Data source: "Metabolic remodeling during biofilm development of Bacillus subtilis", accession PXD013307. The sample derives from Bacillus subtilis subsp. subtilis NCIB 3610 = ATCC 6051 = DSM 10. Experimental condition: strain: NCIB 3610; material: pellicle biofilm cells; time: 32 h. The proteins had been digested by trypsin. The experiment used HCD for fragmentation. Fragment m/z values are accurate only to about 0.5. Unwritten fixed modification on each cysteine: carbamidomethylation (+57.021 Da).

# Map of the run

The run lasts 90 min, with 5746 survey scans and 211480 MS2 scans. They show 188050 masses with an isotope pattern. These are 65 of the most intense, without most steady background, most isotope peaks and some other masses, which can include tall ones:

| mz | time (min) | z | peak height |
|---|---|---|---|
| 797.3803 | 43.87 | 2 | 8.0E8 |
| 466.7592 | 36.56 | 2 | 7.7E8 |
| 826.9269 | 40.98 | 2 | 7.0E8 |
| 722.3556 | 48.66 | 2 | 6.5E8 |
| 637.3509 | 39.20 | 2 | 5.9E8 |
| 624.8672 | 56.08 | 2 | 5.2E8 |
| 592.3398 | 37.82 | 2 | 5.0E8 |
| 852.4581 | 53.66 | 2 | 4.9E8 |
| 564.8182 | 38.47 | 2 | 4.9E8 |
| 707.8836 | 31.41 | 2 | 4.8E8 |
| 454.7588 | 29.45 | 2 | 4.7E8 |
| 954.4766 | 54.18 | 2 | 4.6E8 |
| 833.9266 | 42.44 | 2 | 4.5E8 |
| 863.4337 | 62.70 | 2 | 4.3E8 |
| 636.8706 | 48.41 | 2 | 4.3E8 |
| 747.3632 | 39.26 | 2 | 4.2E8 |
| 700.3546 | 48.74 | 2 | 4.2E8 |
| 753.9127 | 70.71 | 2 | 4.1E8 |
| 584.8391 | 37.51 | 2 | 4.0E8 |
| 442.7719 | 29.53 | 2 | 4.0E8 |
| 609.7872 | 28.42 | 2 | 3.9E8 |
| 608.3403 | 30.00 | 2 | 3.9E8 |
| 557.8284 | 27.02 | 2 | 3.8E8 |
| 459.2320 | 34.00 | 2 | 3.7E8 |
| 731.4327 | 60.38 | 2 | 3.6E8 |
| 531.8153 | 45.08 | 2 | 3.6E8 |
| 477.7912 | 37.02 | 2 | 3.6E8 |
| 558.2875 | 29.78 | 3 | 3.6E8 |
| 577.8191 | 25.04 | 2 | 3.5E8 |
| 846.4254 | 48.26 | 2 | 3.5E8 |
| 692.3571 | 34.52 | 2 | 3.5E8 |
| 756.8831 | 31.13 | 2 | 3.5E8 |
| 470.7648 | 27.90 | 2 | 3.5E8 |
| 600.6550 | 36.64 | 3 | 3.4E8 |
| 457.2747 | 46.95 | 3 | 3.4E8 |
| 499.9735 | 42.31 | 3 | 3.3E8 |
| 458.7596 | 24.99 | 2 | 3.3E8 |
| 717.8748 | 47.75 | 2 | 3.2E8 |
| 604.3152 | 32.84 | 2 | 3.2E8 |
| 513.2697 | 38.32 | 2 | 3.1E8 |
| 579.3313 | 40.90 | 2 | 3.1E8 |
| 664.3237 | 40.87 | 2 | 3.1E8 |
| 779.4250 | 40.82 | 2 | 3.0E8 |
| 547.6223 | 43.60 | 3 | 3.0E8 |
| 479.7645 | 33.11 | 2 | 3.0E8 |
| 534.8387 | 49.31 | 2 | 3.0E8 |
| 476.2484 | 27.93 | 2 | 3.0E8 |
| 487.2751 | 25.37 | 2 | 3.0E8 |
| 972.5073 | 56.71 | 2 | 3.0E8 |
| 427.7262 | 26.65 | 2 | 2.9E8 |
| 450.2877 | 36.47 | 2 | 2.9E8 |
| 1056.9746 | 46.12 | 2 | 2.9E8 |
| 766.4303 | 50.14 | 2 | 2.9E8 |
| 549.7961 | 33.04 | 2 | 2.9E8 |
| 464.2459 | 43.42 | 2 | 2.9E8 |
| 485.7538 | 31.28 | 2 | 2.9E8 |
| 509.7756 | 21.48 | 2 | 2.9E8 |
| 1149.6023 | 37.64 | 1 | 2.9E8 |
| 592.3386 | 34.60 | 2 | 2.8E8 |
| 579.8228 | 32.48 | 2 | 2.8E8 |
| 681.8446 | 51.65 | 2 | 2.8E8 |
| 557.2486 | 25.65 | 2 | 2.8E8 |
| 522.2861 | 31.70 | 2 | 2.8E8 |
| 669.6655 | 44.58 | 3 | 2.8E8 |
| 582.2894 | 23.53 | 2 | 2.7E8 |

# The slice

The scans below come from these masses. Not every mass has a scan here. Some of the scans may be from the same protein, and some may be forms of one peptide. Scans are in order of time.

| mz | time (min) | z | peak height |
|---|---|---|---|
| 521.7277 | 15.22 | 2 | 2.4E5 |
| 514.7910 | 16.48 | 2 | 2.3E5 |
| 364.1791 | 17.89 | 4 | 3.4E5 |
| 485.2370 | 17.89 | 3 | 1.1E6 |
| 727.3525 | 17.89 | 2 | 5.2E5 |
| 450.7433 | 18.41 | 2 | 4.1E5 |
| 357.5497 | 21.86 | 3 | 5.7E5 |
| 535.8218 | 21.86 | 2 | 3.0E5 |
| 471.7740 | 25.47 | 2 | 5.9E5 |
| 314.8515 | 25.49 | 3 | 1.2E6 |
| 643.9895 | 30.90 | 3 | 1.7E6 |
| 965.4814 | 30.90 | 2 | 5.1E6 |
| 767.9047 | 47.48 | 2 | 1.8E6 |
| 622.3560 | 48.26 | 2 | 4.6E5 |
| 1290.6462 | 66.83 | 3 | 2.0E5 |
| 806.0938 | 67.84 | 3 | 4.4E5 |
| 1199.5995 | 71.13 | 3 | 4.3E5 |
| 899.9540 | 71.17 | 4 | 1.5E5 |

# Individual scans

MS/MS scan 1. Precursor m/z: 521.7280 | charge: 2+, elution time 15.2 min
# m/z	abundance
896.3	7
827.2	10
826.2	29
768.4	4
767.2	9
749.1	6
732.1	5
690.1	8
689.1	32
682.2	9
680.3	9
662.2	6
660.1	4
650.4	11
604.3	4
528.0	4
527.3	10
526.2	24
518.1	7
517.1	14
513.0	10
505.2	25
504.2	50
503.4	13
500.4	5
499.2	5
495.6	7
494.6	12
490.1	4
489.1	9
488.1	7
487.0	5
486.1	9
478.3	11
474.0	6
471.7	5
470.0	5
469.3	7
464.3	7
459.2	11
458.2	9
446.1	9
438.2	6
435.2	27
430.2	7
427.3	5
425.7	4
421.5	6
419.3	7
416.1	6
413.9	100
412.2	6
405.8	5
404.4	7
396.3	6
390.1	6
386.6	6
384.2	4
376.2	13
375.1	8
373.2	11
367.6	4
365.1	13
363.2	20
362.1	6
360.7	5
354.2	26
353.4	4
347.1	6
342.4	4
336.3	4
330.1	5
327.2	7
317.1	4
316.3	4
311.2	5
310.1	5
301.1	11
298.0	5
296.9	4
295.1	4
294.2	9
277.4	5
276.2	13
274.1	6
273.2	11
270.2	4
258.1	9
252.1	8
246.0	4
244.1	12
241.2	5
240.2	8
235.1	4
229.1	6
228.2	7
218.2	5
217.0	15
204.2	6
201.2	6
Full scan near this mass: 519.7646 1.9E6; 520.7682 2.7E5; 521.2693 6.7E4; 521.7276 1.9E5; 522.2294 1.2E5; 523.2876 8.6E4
Annotation:
y2: 276.2
y3: 363.2
y4: 526.2
y5: 689.1
y6: 826.2
y6^2: 413.9
y7^2: 478.3
b2: 217.0
b3: 354.2
b4: 517.1
b5: 680.3
b6: 767.2
b7: 896.3
y2-18: 258.1
b4-18: 499.2
b5-18: 662.2
precursor-18^2: 513.0
y4 13C: 527.3
y5 13C: 690.1
b6 13C: 768.4
y6 13C: 827.2
Best hit: SEHYYSEK [99%]

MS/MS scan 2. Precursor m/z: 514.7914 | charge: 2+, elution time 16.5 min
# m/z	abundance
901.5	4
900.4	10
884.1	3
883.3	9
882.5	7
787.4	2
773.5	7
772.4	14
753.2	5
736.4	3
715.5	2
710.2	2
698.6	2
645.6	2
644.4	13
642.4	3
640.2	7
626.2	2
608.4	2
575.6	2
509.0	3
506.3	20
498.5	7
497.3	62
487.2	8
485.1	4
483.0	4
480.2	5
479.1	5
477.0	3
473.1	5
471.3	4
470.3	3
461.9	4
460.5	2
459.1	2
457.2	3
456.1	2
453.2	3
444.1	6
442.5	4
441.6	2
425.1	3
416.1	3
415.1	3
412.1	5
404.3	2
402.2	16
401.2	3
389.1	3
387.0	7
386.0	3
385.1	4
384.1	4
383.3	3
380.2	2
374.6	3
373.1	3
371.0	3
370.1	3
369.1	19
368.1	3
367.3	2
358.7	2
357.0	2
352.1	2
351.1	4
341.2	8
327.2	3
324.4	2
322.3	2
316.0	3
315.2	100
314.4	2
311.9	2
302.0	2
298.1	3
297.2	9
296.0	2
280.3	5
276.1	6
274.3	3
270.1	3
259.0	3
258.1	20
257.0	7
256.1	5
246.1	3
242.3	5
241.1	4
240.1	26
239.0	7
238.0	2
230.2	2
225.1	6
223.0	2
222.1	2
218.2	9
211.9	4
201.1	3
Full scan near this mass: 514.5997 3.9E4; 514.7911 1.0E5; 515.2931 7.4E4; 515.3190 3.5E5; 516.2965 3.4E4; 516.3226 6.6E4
Annotation:
y2: 276.1
y6: 644.4
y8: 772.4
y9: 900.4
b4: 385.1
y2-18: 258.1
b2-17: 240.1
b3-17: 297.2
y6 13C: 645.6
y8 13C: 773.5
y9 13C: 901.5
Best hit: KQGAPSAIEK [99%]

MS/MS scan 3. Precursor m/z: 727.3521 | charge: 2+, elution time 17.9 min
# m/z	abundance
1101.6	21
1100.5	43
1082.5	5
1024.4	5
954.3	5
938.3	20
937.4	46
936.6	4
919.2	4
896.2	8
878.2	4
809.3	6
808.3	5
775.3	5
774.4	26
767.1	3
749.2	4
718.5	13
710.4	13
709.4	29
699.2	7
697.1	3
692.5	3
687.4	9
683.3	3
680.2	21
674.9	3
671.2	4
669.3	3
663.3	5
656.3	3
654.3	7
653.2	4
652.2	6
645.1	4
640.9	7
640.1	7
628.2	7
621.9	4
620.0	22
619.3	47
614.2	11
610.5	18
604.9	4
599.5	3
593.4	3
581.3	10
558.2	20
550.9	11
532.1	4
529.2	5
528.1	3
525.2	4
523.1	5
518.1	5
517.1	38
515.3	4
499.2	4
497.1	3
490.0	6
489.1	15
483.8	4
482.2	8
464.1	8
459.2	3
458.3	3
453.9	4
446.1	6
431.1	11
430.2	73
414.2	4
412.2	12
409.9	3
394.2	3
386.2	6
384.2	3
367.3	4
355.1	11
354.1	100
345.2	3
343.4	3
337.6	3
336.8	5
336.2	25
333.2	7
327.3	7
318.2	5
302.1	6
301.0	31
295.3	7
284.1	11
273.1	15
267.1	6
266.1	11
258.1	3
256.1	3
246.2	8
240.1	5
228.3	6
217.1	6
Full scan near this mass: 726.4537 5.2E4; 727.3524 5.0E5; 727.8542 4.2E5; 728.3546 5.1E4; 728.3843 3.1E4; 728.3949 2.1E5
Against scan 1, the neutral mass is about 411.25 Da heavier. Shared peaks include scan 1's b2, b3, b4, b5 and b7. Moved by the same mass, divided by the ion's charge: that scan's y2 to 687.4 (y6 here), y3 to 774.4 (y7 here), y4 to 937.4 (y8 here), y5 to 1100.5 (y9 here), y6^2 to 619.3 (y10^2 here).
Annotation:
y2: 246.2
y3: 333.2
y4: 430.2
y5: 558.2
y6: 687.4
y7: 774.4
y8: 937.4
y9: 1100.5
y9^2: 550.9
y10^2: 619.3
b2: 217.1
b3: 354.1
b4: 517.1
b5: 680.2
b7: 896.2
b8: 1024.4
y4-18: 412.2
y6-18: 669.3
y9-18: 1082.5
y10-18^2: 610.5
b3-18: 336.2
b4-18: 499.2
b6-18: 749.2
b7-18: 878.2
a4: 489.1
a5: 652.2
precursor-18^2: 718.5
b3 13C: 355.1
y4 13C: 431.1
b4 13C: 518.1
y7 13C: 775.3
y8 13C: 938.3
y9 13C: 1101.6
Best hit: SEHYYSEKPSVK [99%]

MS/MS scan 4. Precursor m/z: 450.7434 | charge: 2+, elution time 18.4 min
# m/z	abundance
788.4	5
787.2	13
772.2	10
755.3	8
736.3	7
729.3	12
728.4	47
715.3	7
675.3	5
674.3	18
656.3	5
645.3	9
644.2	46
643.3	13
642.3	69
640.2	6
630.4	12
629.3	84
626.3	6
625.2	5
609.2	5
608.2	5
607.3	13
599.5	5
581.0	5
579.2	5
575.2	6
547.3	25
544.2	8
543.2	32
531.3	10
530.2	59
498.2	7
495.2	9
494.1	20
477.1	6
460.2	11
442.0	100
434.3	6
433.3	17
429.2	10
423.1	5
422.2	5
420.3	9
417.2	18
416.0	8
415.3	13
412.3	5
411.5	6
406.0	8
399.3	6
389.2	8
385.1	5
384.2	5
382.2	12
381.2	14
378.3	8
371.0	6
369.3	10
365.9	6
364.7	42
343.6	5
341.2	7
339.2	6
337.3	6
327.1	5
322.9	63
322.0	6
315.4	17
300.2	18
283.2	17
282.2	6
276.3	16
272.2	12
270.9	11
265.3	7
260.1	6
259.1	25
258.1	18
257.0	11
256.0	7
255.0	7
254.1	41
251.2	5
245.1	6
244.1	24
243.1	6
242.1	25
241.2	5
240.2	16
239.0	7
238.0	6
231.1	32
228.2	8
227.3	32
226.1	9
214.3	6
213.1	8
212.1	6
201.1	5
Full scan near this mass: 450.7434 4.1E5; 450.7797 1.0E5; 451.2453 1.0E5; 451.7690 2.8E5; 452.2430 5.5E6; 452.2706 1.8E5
Against scan 2, the neutral mass is about 128.10 Da lighter. Recurring here: scan 2's y2 and y6. Moved by the same mass: scan 2's b4 to 257.0 (b3 here).
Annotation:
y2: 276.3
y3: 389.2
y4: 460.2
y5: 547.3
y6: 644.2
y6^2: 322.9
b3: 257.0
b7: 625.2
y2-17: 259.1
b3-18: 239.0
b3-17: 240.2
b6-18: 494.1
b7-18: 607.3
b8-18: 736.3
precursor-18^2: 442.0
y6 13C: 645.3
Best hit: QGAPSAIEK [99%]

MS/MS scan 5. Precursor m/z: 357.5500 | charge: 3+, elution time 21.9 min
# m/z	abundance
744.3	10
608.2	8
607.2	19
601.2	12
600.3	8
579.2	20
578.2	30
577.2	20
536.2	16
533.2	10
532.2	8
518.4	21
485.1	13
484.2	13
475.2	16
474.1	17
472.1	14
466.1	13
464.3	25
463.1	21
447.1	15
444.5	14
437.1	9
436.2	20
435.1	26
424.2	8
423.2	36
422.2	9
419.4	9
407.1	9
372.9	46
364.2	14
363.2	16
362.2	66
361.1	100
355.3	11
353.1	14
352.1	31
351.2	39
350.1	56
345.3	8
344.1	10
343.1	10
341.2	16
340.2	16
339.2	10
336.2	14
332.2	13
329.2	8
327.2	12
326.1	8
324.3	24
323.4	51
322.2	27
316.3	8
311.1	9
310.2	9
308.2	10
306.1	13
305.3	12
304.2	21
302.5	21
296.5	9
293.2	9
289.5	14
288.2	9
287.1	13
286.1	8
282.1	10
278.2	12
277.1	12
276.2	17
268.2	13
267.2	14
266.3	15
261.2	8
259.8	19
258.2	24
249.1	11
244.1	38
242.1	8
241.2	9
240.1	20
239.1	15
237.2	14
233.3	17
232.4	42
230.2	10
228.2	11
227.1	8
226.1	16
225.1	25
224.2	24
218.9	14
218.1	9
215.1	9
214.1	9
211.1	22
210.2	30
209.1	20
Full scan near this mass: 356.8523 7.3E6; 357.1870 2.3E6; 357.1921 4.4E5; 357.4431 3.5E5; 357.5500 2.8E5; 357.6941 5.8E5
Annotation:
y2: 276.2
y3: 423.2
y6^2: 372.9
b2: 228.2
b3: 327.2
b4: 464.3
y3 13C: 424.2
Best hit: KVVHAIFEK [99%]

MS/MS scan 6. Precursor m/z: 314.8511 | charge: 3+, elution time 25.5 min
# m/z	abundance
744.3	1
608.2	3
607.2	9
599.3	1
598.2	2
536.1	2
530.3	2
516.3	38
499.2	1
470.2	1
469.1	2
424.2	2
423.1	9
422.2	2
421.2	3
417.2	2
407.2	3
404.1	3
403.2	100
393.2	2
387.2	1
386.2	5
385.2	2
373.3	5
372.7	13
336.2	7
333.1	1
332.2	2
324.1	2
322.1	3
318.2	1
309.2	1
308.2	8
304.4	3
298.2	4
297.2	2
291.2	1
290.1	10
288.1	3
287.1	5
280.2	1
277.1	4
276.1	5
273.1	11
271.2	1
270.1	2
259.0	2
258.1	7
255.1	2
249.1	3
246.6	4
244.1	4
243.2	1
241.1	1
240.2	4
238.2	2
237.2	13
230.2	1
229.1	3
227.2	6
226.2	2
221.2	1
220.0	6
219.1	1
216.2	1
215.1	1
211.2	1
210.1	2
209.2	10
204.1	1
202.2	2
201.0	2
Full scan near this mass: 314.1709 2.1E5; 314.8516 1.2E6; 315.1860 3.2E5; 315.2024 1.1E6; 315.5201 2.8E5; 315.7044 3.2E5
Against scan 5, the neutral mass is about 128.10 Da lighter. Shared peaks include scan 5's y2, y3 and y6^2. Shifted by that mass: scan 5's b4 to 336.2 (b3 here).
Annotation:
y2: 276.1
y3: 423.1
y4: 536.1
y5: 607.2
y6^2: 372.7
b3: 336.2
b4: 407.2
y2-18: 258.1
a3: 308.2
y3 13C: 424.2
y5 13C: 608.2
Best hit: VVHAIFEK [90%]

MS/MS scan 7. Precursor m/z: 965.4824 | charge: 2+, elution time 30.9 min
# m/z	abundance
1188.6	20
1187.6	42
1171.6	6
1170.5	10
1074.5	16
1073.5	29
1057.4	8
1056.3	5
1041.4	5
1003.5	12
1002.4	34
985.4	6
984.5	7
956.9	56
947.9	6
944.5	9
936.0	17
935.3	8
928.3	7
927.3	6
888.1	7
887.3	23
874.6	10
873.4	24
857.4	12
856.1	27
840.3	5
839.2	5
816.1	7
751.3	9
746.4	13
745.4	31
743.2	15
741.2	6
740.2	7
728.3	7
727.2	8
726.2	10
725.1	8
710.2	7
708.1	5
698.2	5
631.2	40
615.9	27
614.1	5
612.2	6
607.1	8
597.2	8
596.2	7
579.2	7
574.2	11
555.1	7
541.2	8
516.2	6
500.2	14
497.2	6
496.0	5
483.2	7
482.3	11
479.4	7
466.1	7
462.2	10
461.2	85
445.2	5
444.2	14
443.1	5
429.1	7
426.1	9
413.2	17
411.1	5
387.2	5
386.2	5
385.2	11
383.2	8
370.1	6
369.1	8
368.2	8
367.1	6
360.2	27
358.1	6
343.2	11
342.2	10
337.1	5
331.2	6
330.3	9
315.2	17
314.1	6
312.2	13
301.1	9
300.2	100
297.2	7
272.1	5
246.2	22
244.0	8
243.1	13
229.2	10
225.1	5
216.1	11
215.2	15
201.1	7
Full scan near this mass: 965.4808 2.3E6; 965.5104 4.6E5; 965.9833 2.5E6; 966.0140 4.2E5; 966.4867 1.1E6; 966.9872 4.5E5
Annotation:
y2: 246.2
y3: 360.2
y4: 461.2
y5: 574.2
y6: 631.2
y7: 745.4
y8: 873.4
y9: 1002.4
y10: 1073.5
y11: 1187.6
b3: 300.2
b4: 413.2
b5: 500.2
b7: 743.2
b8: 857.4
b9: 928.3
b10: 1057.4
y2-17: 229.2
y3-18: 342.2
y3-17: 343.2
y4-18: 443.1
y4-17: 444.2
y9-18: 984.5
b5-18: 482.3
b6-18: 596.2
b6-17: 597.2
b7-17: 726.2
a3: 272.1
a4: 385.2
precursor-18^2: 956.9
y4-17 13C: 445.2
y4 13C: 462.2
y7 13C: 746.4
y8 13C: 874.6
y9 13C: 1003.5
y10 13C: 1074.5
y11 13C: 1188.6
Best hit: AVELSNENAEQNGITNVK [99%]

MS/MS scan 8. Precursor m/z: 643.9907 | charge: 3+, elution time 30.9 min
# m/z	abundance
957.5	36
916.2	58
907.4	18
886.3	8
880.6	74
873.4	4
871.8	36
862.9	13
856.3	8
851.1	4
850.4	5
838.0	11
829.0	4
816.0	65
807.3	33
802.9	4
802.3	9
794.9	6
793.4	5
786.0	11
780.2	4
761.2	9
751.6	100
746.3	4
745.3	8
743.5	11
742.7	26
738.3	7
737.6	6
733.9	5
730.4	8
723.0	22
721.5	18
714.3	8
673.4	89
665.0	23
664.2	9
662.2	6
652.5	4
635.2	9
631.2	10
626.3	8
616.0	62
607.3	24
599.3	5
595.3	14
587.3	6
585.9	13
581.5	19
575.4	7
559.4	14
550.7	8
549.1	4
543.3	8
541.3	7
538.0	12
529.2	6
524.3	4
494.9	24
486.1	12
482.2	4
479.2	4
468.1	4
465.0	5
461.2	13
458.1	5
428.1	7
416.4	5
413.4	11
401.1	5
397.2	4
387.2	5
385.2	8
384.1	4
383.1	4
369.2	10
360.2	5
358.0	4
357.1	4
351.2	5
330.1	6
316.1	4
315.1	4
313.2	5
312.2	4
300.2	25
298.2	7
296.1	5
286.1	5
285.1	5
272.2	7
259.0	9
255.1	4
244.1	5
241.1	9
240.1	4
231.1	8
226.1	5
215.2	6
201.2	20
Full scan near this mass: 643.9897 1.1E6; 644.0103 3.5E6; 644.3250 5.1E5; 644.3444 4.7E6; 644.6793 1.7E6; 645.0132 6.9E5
The same neutral mass as scan 7, in a different charge state and at about the same time. Recurring here: that scan's b3, b4, y3, y4, y6, y7 and y8.
Annotation:
y3: 360.2
y4: 461.2
y4^2: 231.1
y6: 631.2
y7: 745.3
y8: 873.4
y15^2: 816.0
y16^2: 880.6
b3: 300.2
b4: 413.4
b15^2: 786.0
a3: 272.2
y7 13C: 746.3
Best hit: AVELSNENAEQNGITNVK [99%]

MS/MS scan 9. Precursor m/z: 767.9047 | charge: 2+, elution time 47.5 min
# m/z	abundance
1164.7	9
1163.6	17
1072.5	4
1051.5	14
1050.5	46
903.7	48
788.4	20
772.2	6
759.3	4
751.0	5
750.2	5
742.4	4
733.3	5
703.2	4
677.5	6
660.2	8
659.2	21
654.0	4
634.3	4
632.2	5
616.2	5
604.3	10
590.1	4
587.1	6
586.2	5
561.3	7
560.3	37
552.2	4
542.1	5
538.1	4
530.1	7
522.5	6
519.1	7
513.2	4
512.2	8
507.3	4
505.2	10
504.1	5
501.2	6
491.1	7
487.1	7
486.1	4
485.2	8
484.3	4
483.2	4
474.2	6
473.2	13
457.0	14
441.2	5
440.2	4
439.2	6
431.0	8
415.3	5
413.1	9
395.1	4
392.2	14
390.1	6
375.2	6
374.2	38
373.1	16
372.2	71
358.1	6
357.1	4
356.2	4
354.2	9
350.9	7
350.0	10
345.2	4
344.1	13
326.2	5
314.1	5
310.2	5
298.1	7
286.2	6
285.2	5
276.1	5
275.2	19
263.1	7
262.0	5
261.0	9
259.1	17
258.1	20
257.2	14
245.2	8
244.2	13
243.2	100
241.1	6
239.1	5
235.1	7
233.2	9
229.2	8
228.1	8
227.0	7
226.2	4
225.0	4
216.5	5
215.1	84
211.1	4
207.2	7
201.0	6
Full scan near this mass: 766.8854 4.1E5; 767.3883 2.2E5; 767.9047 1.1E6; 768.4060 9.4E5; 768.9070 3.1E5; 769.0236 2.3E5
Annotation:
y2: 275.2
y3: 374.2
y4: 473.2
y5: 560.3
y6: 659.2
y7: 788.4
y9: 1050.5
y10: 1163.6
b2: 243.2
b3: 372.2
b4: 485.2
b5: 632.2
y2-18: 257.2
y2-17: 258.1
y3-18: 356.2
b2-18: 225.0
b3-18: 354.2
a2: 215.1
a3: 344.1
a5: 604.3
b3 13C: 373.1
y3 13C: 375.2
y4 13C: 474.2
y5 13C: 561.3
y6 13C: 660.2
y9 13C: 1051.5
y10 13C: 1164.7
Best hit: LEELFDEVSVVQK [99%]

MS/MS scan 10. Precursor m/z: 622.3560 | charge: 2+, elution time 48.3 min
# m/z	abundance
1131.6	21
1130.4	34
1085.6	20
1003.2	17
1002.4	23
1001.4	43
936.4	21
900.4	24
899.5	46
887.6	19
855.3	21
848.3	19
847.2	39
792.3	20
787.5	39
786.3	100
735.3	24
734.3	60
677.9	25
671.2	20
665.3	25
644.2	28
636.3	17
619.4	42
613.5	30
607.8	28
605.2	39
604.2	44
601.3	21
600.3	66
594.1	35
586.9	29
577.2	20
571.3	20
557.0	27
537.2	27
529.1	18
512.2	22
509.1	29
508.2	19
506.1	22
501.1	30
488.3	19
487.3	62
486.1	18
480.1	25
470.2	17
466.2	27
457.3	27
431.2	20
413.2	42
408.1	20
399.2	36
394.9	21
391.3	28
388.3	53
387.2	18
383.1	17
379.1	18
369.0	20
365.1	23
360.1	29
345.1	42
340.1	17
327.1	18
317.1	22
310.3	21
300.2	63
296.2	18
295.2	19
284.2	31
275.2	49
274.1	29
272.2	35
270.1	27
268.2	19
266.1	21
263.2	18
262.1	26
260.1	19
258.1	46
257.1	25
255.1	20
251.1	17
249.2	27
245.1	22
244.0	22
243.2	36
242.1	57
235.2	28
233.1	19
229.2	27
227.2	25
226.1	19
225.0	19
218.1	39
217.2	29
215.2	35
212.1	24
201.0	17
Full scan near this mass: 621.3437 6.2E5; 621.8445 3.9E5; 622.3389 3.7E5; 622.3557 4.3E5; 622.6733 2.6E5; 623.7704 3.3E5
Annotation:
y2: 275.2
y3: 388.3
y4: 487.3
y5: 600.3
y6: 786.3
y7: 899.5
y9: 1085.6
y10^2: 586.9
b4: 345.1
b6: 644.2
y2-18: 257.1
y4-17: 470.2
b4-18: 327.1
a4: 317.1
precursor-18^2: 613.5
y4 13C: 488.3
y5 13C: 601.3
y6 13C: 787.5
y7 13C: 900.4
Best hit: ASGELWIVIQK [99%]

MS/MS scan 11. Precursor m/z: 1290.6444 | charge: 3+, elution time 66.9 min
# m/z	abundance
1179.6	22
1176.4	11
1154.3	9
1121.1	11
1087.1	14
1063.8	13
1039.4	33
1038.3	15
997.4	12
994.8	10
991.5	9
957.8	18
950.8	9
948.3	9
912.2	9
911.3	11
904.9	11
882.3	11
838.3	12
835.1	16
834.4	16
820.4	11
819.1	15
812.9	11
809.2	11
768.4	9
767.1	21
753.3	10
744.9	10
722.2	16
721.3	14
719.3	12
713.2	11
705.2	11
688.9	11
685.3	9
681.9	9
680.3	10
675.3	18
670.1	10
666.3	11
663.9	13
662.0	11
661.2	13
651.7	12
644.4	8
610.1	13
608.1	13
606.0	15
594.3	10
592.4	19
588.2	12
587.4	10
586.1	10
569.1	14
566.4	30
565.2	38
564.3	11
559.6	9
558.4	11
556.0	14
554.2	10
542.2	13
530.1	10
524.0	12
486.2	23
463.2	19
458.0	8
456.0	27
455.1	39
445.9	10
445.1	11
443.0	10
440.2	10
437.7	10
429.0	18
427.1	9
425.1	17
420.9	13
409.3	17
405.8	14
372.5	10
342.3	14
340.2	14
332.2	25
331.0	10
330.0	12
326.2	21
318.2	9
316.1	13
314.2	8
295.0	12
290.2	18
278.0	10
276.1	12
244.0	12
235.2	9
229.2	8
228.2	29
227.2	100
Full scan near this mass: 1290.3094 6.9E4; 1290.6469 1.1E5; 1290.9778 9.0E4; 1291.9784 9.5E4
Annotation:
y2: 290.2
y4: 565.2
y5: 680.3
y6: 767.1
y7: 838.3
y9: 1038.3
b2: 227.2
b3: 340.2
b4: 455.1
b5: 542.2
b20^2: 1087.1
Best hit: LLIDSFEEPEVEGGILDVGCGYGPIGLSLASDFKDR at M+2 [90%]

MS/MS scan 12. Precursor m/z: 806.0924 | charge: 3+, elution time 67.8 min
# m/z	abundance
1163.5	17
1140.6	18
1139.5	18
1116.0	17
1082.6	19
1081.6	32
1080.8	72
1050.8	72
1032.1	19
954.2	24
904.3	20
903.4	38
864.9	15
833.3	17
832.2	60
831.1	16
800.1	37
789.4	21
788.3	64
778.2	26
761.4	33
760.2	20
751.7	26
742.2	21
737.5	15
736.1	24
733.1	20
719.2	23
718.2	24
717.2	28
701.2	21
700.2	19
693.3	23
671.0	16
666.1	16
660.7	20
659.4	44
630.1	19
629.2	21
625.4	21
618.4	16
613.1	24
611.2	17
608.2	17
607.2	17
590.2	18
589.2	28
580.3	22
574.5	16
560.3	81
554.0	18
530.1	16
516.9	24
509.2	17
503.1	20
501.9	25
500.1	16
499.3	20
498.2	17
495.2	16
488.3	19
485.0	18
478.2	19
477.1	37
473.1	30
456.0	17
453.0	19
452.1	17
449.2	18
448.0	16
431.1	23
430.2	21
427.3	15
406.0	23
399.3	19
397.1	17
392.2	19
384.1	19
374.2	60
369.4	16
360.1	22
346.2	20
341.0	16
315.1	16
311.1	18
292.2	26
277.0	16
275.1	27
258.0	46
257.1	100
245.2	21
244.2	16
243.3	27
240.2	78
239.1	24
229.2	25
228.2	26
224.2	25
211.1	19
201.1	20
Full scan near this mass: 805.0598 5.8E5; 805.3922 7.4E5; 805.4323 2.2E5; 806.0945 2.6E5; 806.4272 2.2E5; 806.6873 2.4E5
Against scan 9, the neutral mass is about 881.46 Da heavier. The peaks in common include scan 9's y2, y3, y4, y5, y6, y7 and y10.
Annotation:
y2: 275.1
y3: 374.2
y4: 473.1
y5: 560.3
y6: 659.4
y7: 788.3
y8: 903.4
y10: 1163.5
y14^2: 832.2
y18^2: 1032.1
y19^2: 1080.8
y20^2: 1116.0
b3: 257.1
b7: 625.4
b6-17: 495.2
b7-18: 607.2
precursor-18^3: 800.1
y7 13C: 789.4
y8 13C: 904.3
Best hit: QGAPSAIEKLEELFDEVSVVQK [99%]

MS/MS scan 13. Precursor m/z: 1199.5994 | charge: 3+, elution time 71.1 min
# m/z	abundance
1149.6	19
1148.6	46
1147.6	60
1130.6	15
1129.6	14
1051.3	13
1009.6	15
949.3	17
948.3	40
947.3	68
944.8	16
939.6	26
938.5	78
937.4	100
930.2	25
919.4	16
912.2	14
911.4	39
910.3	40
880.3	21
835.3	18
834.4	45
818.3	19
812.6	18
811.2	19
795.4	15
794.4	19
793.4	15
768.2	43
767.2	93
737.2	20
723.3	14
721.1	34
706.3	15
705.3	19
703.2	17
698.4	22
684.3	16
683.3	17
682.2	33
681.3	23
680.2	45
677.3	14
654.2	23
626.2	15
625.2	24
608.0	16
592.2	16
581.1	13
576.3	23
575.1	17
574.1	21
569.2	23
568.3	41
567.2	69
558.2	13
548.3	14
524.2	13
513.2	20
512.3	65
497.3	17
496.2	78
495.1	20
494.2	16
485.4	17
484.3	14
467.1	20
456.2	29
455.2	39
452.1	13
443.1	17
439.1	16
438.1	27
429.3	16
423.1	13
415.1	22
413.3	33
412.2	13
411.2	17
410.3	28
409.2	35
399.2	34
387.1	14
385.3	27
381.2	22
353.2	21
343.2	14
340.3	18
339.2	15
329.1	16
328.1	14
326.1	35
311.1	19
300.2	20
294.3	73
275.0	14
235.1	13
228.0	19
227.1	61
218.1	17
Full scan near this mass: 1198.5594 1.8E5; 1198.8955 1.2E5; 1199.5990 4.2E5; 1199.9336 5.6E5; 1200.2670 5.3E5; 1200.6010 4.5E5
Annotation:
y3: 409.2
y4: 496.2
y5: 567.2
y6: 680.2
y7: 767.2
y9: 937.4
y11: 1147.6
b2: 227.1
b3: 340.3
b4: 455.2
b8: 947.3
y11-18: 1129.6
y11-17: 1130.6
b5-18: 524.2
y4 13C: 497.3
y6 13C: 681.3
y7 13C: 768.2
b8 13C: 948.3
y11 13C: 1148.6
Best hit: LLIDSFEEPEVEGGILDVGCGYGPIGLSLASDFK [90%]

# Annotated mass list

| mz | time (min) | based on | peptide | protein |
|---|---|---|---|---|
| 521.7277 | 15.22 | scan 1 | SEHYYSEK | ybxB |
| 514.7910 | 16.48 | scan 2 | KQGAPSAIEK | ybxB |
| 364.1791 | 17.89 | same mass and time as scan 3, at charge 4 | SEHYYSEKPSVK | ybxB |
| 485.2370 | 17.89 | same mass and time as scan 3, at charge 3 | SEHYYSEKPSVK | ybxB |
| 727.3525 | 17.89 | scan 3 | SEHYYSEKPSVK | ybxB |
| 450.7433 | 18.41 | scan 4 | QGAPSAIEK | ybxB |
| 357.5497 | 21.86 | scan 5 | KVVHAIFEK | ybxB |
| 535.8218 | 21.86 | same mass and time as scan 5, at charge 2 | KVVHAIFEK | ybxB |
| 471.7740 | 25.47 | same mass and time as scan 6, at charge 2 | VVHAIFEK | ybxB |
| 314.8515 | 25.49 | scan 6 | VVHAIFEK | ybxB |
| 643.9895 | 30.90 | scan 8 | AVELSNENAEQNGITNVK | ybxB |
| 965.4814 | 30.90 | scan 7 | AVELSNENAEQNGITNVK | ybxB |
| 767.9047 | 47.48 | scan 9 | LEELFDEVSVVQK | ybxB |
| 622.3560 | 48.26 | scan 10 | ASGELWIVIQK | ybxB |
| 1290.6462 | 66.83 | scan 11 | LLIDSFEEPEVEGGILDVGCGYGPIGLSLASDFKDR at M+2 | ybxB |
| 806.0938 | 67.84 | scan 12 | QGAPSAIEKLEELFDEVSVVQK | ybxB |
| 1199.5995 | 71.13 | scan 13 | LLIDSFEEPEVEGGILDVGCGYGPIGLSLASDFK | ybxB |
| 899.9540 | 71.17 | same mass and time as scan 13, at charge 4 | LLIDSFEEPEVEGGILDVGCGYGPIGLSLASDFK | ybxB |

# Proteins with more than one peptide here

- Scans 1, 2, 3, 4, 5, 6, 7, 8, 9, 10, 11, 12 and 13: 12 peptides of Uncharacterized protein YbxB (ybxB, P37872). These scans cover residues 2-13, 48-83, 94-111, 141-149 and 156-189 of its 201 residues.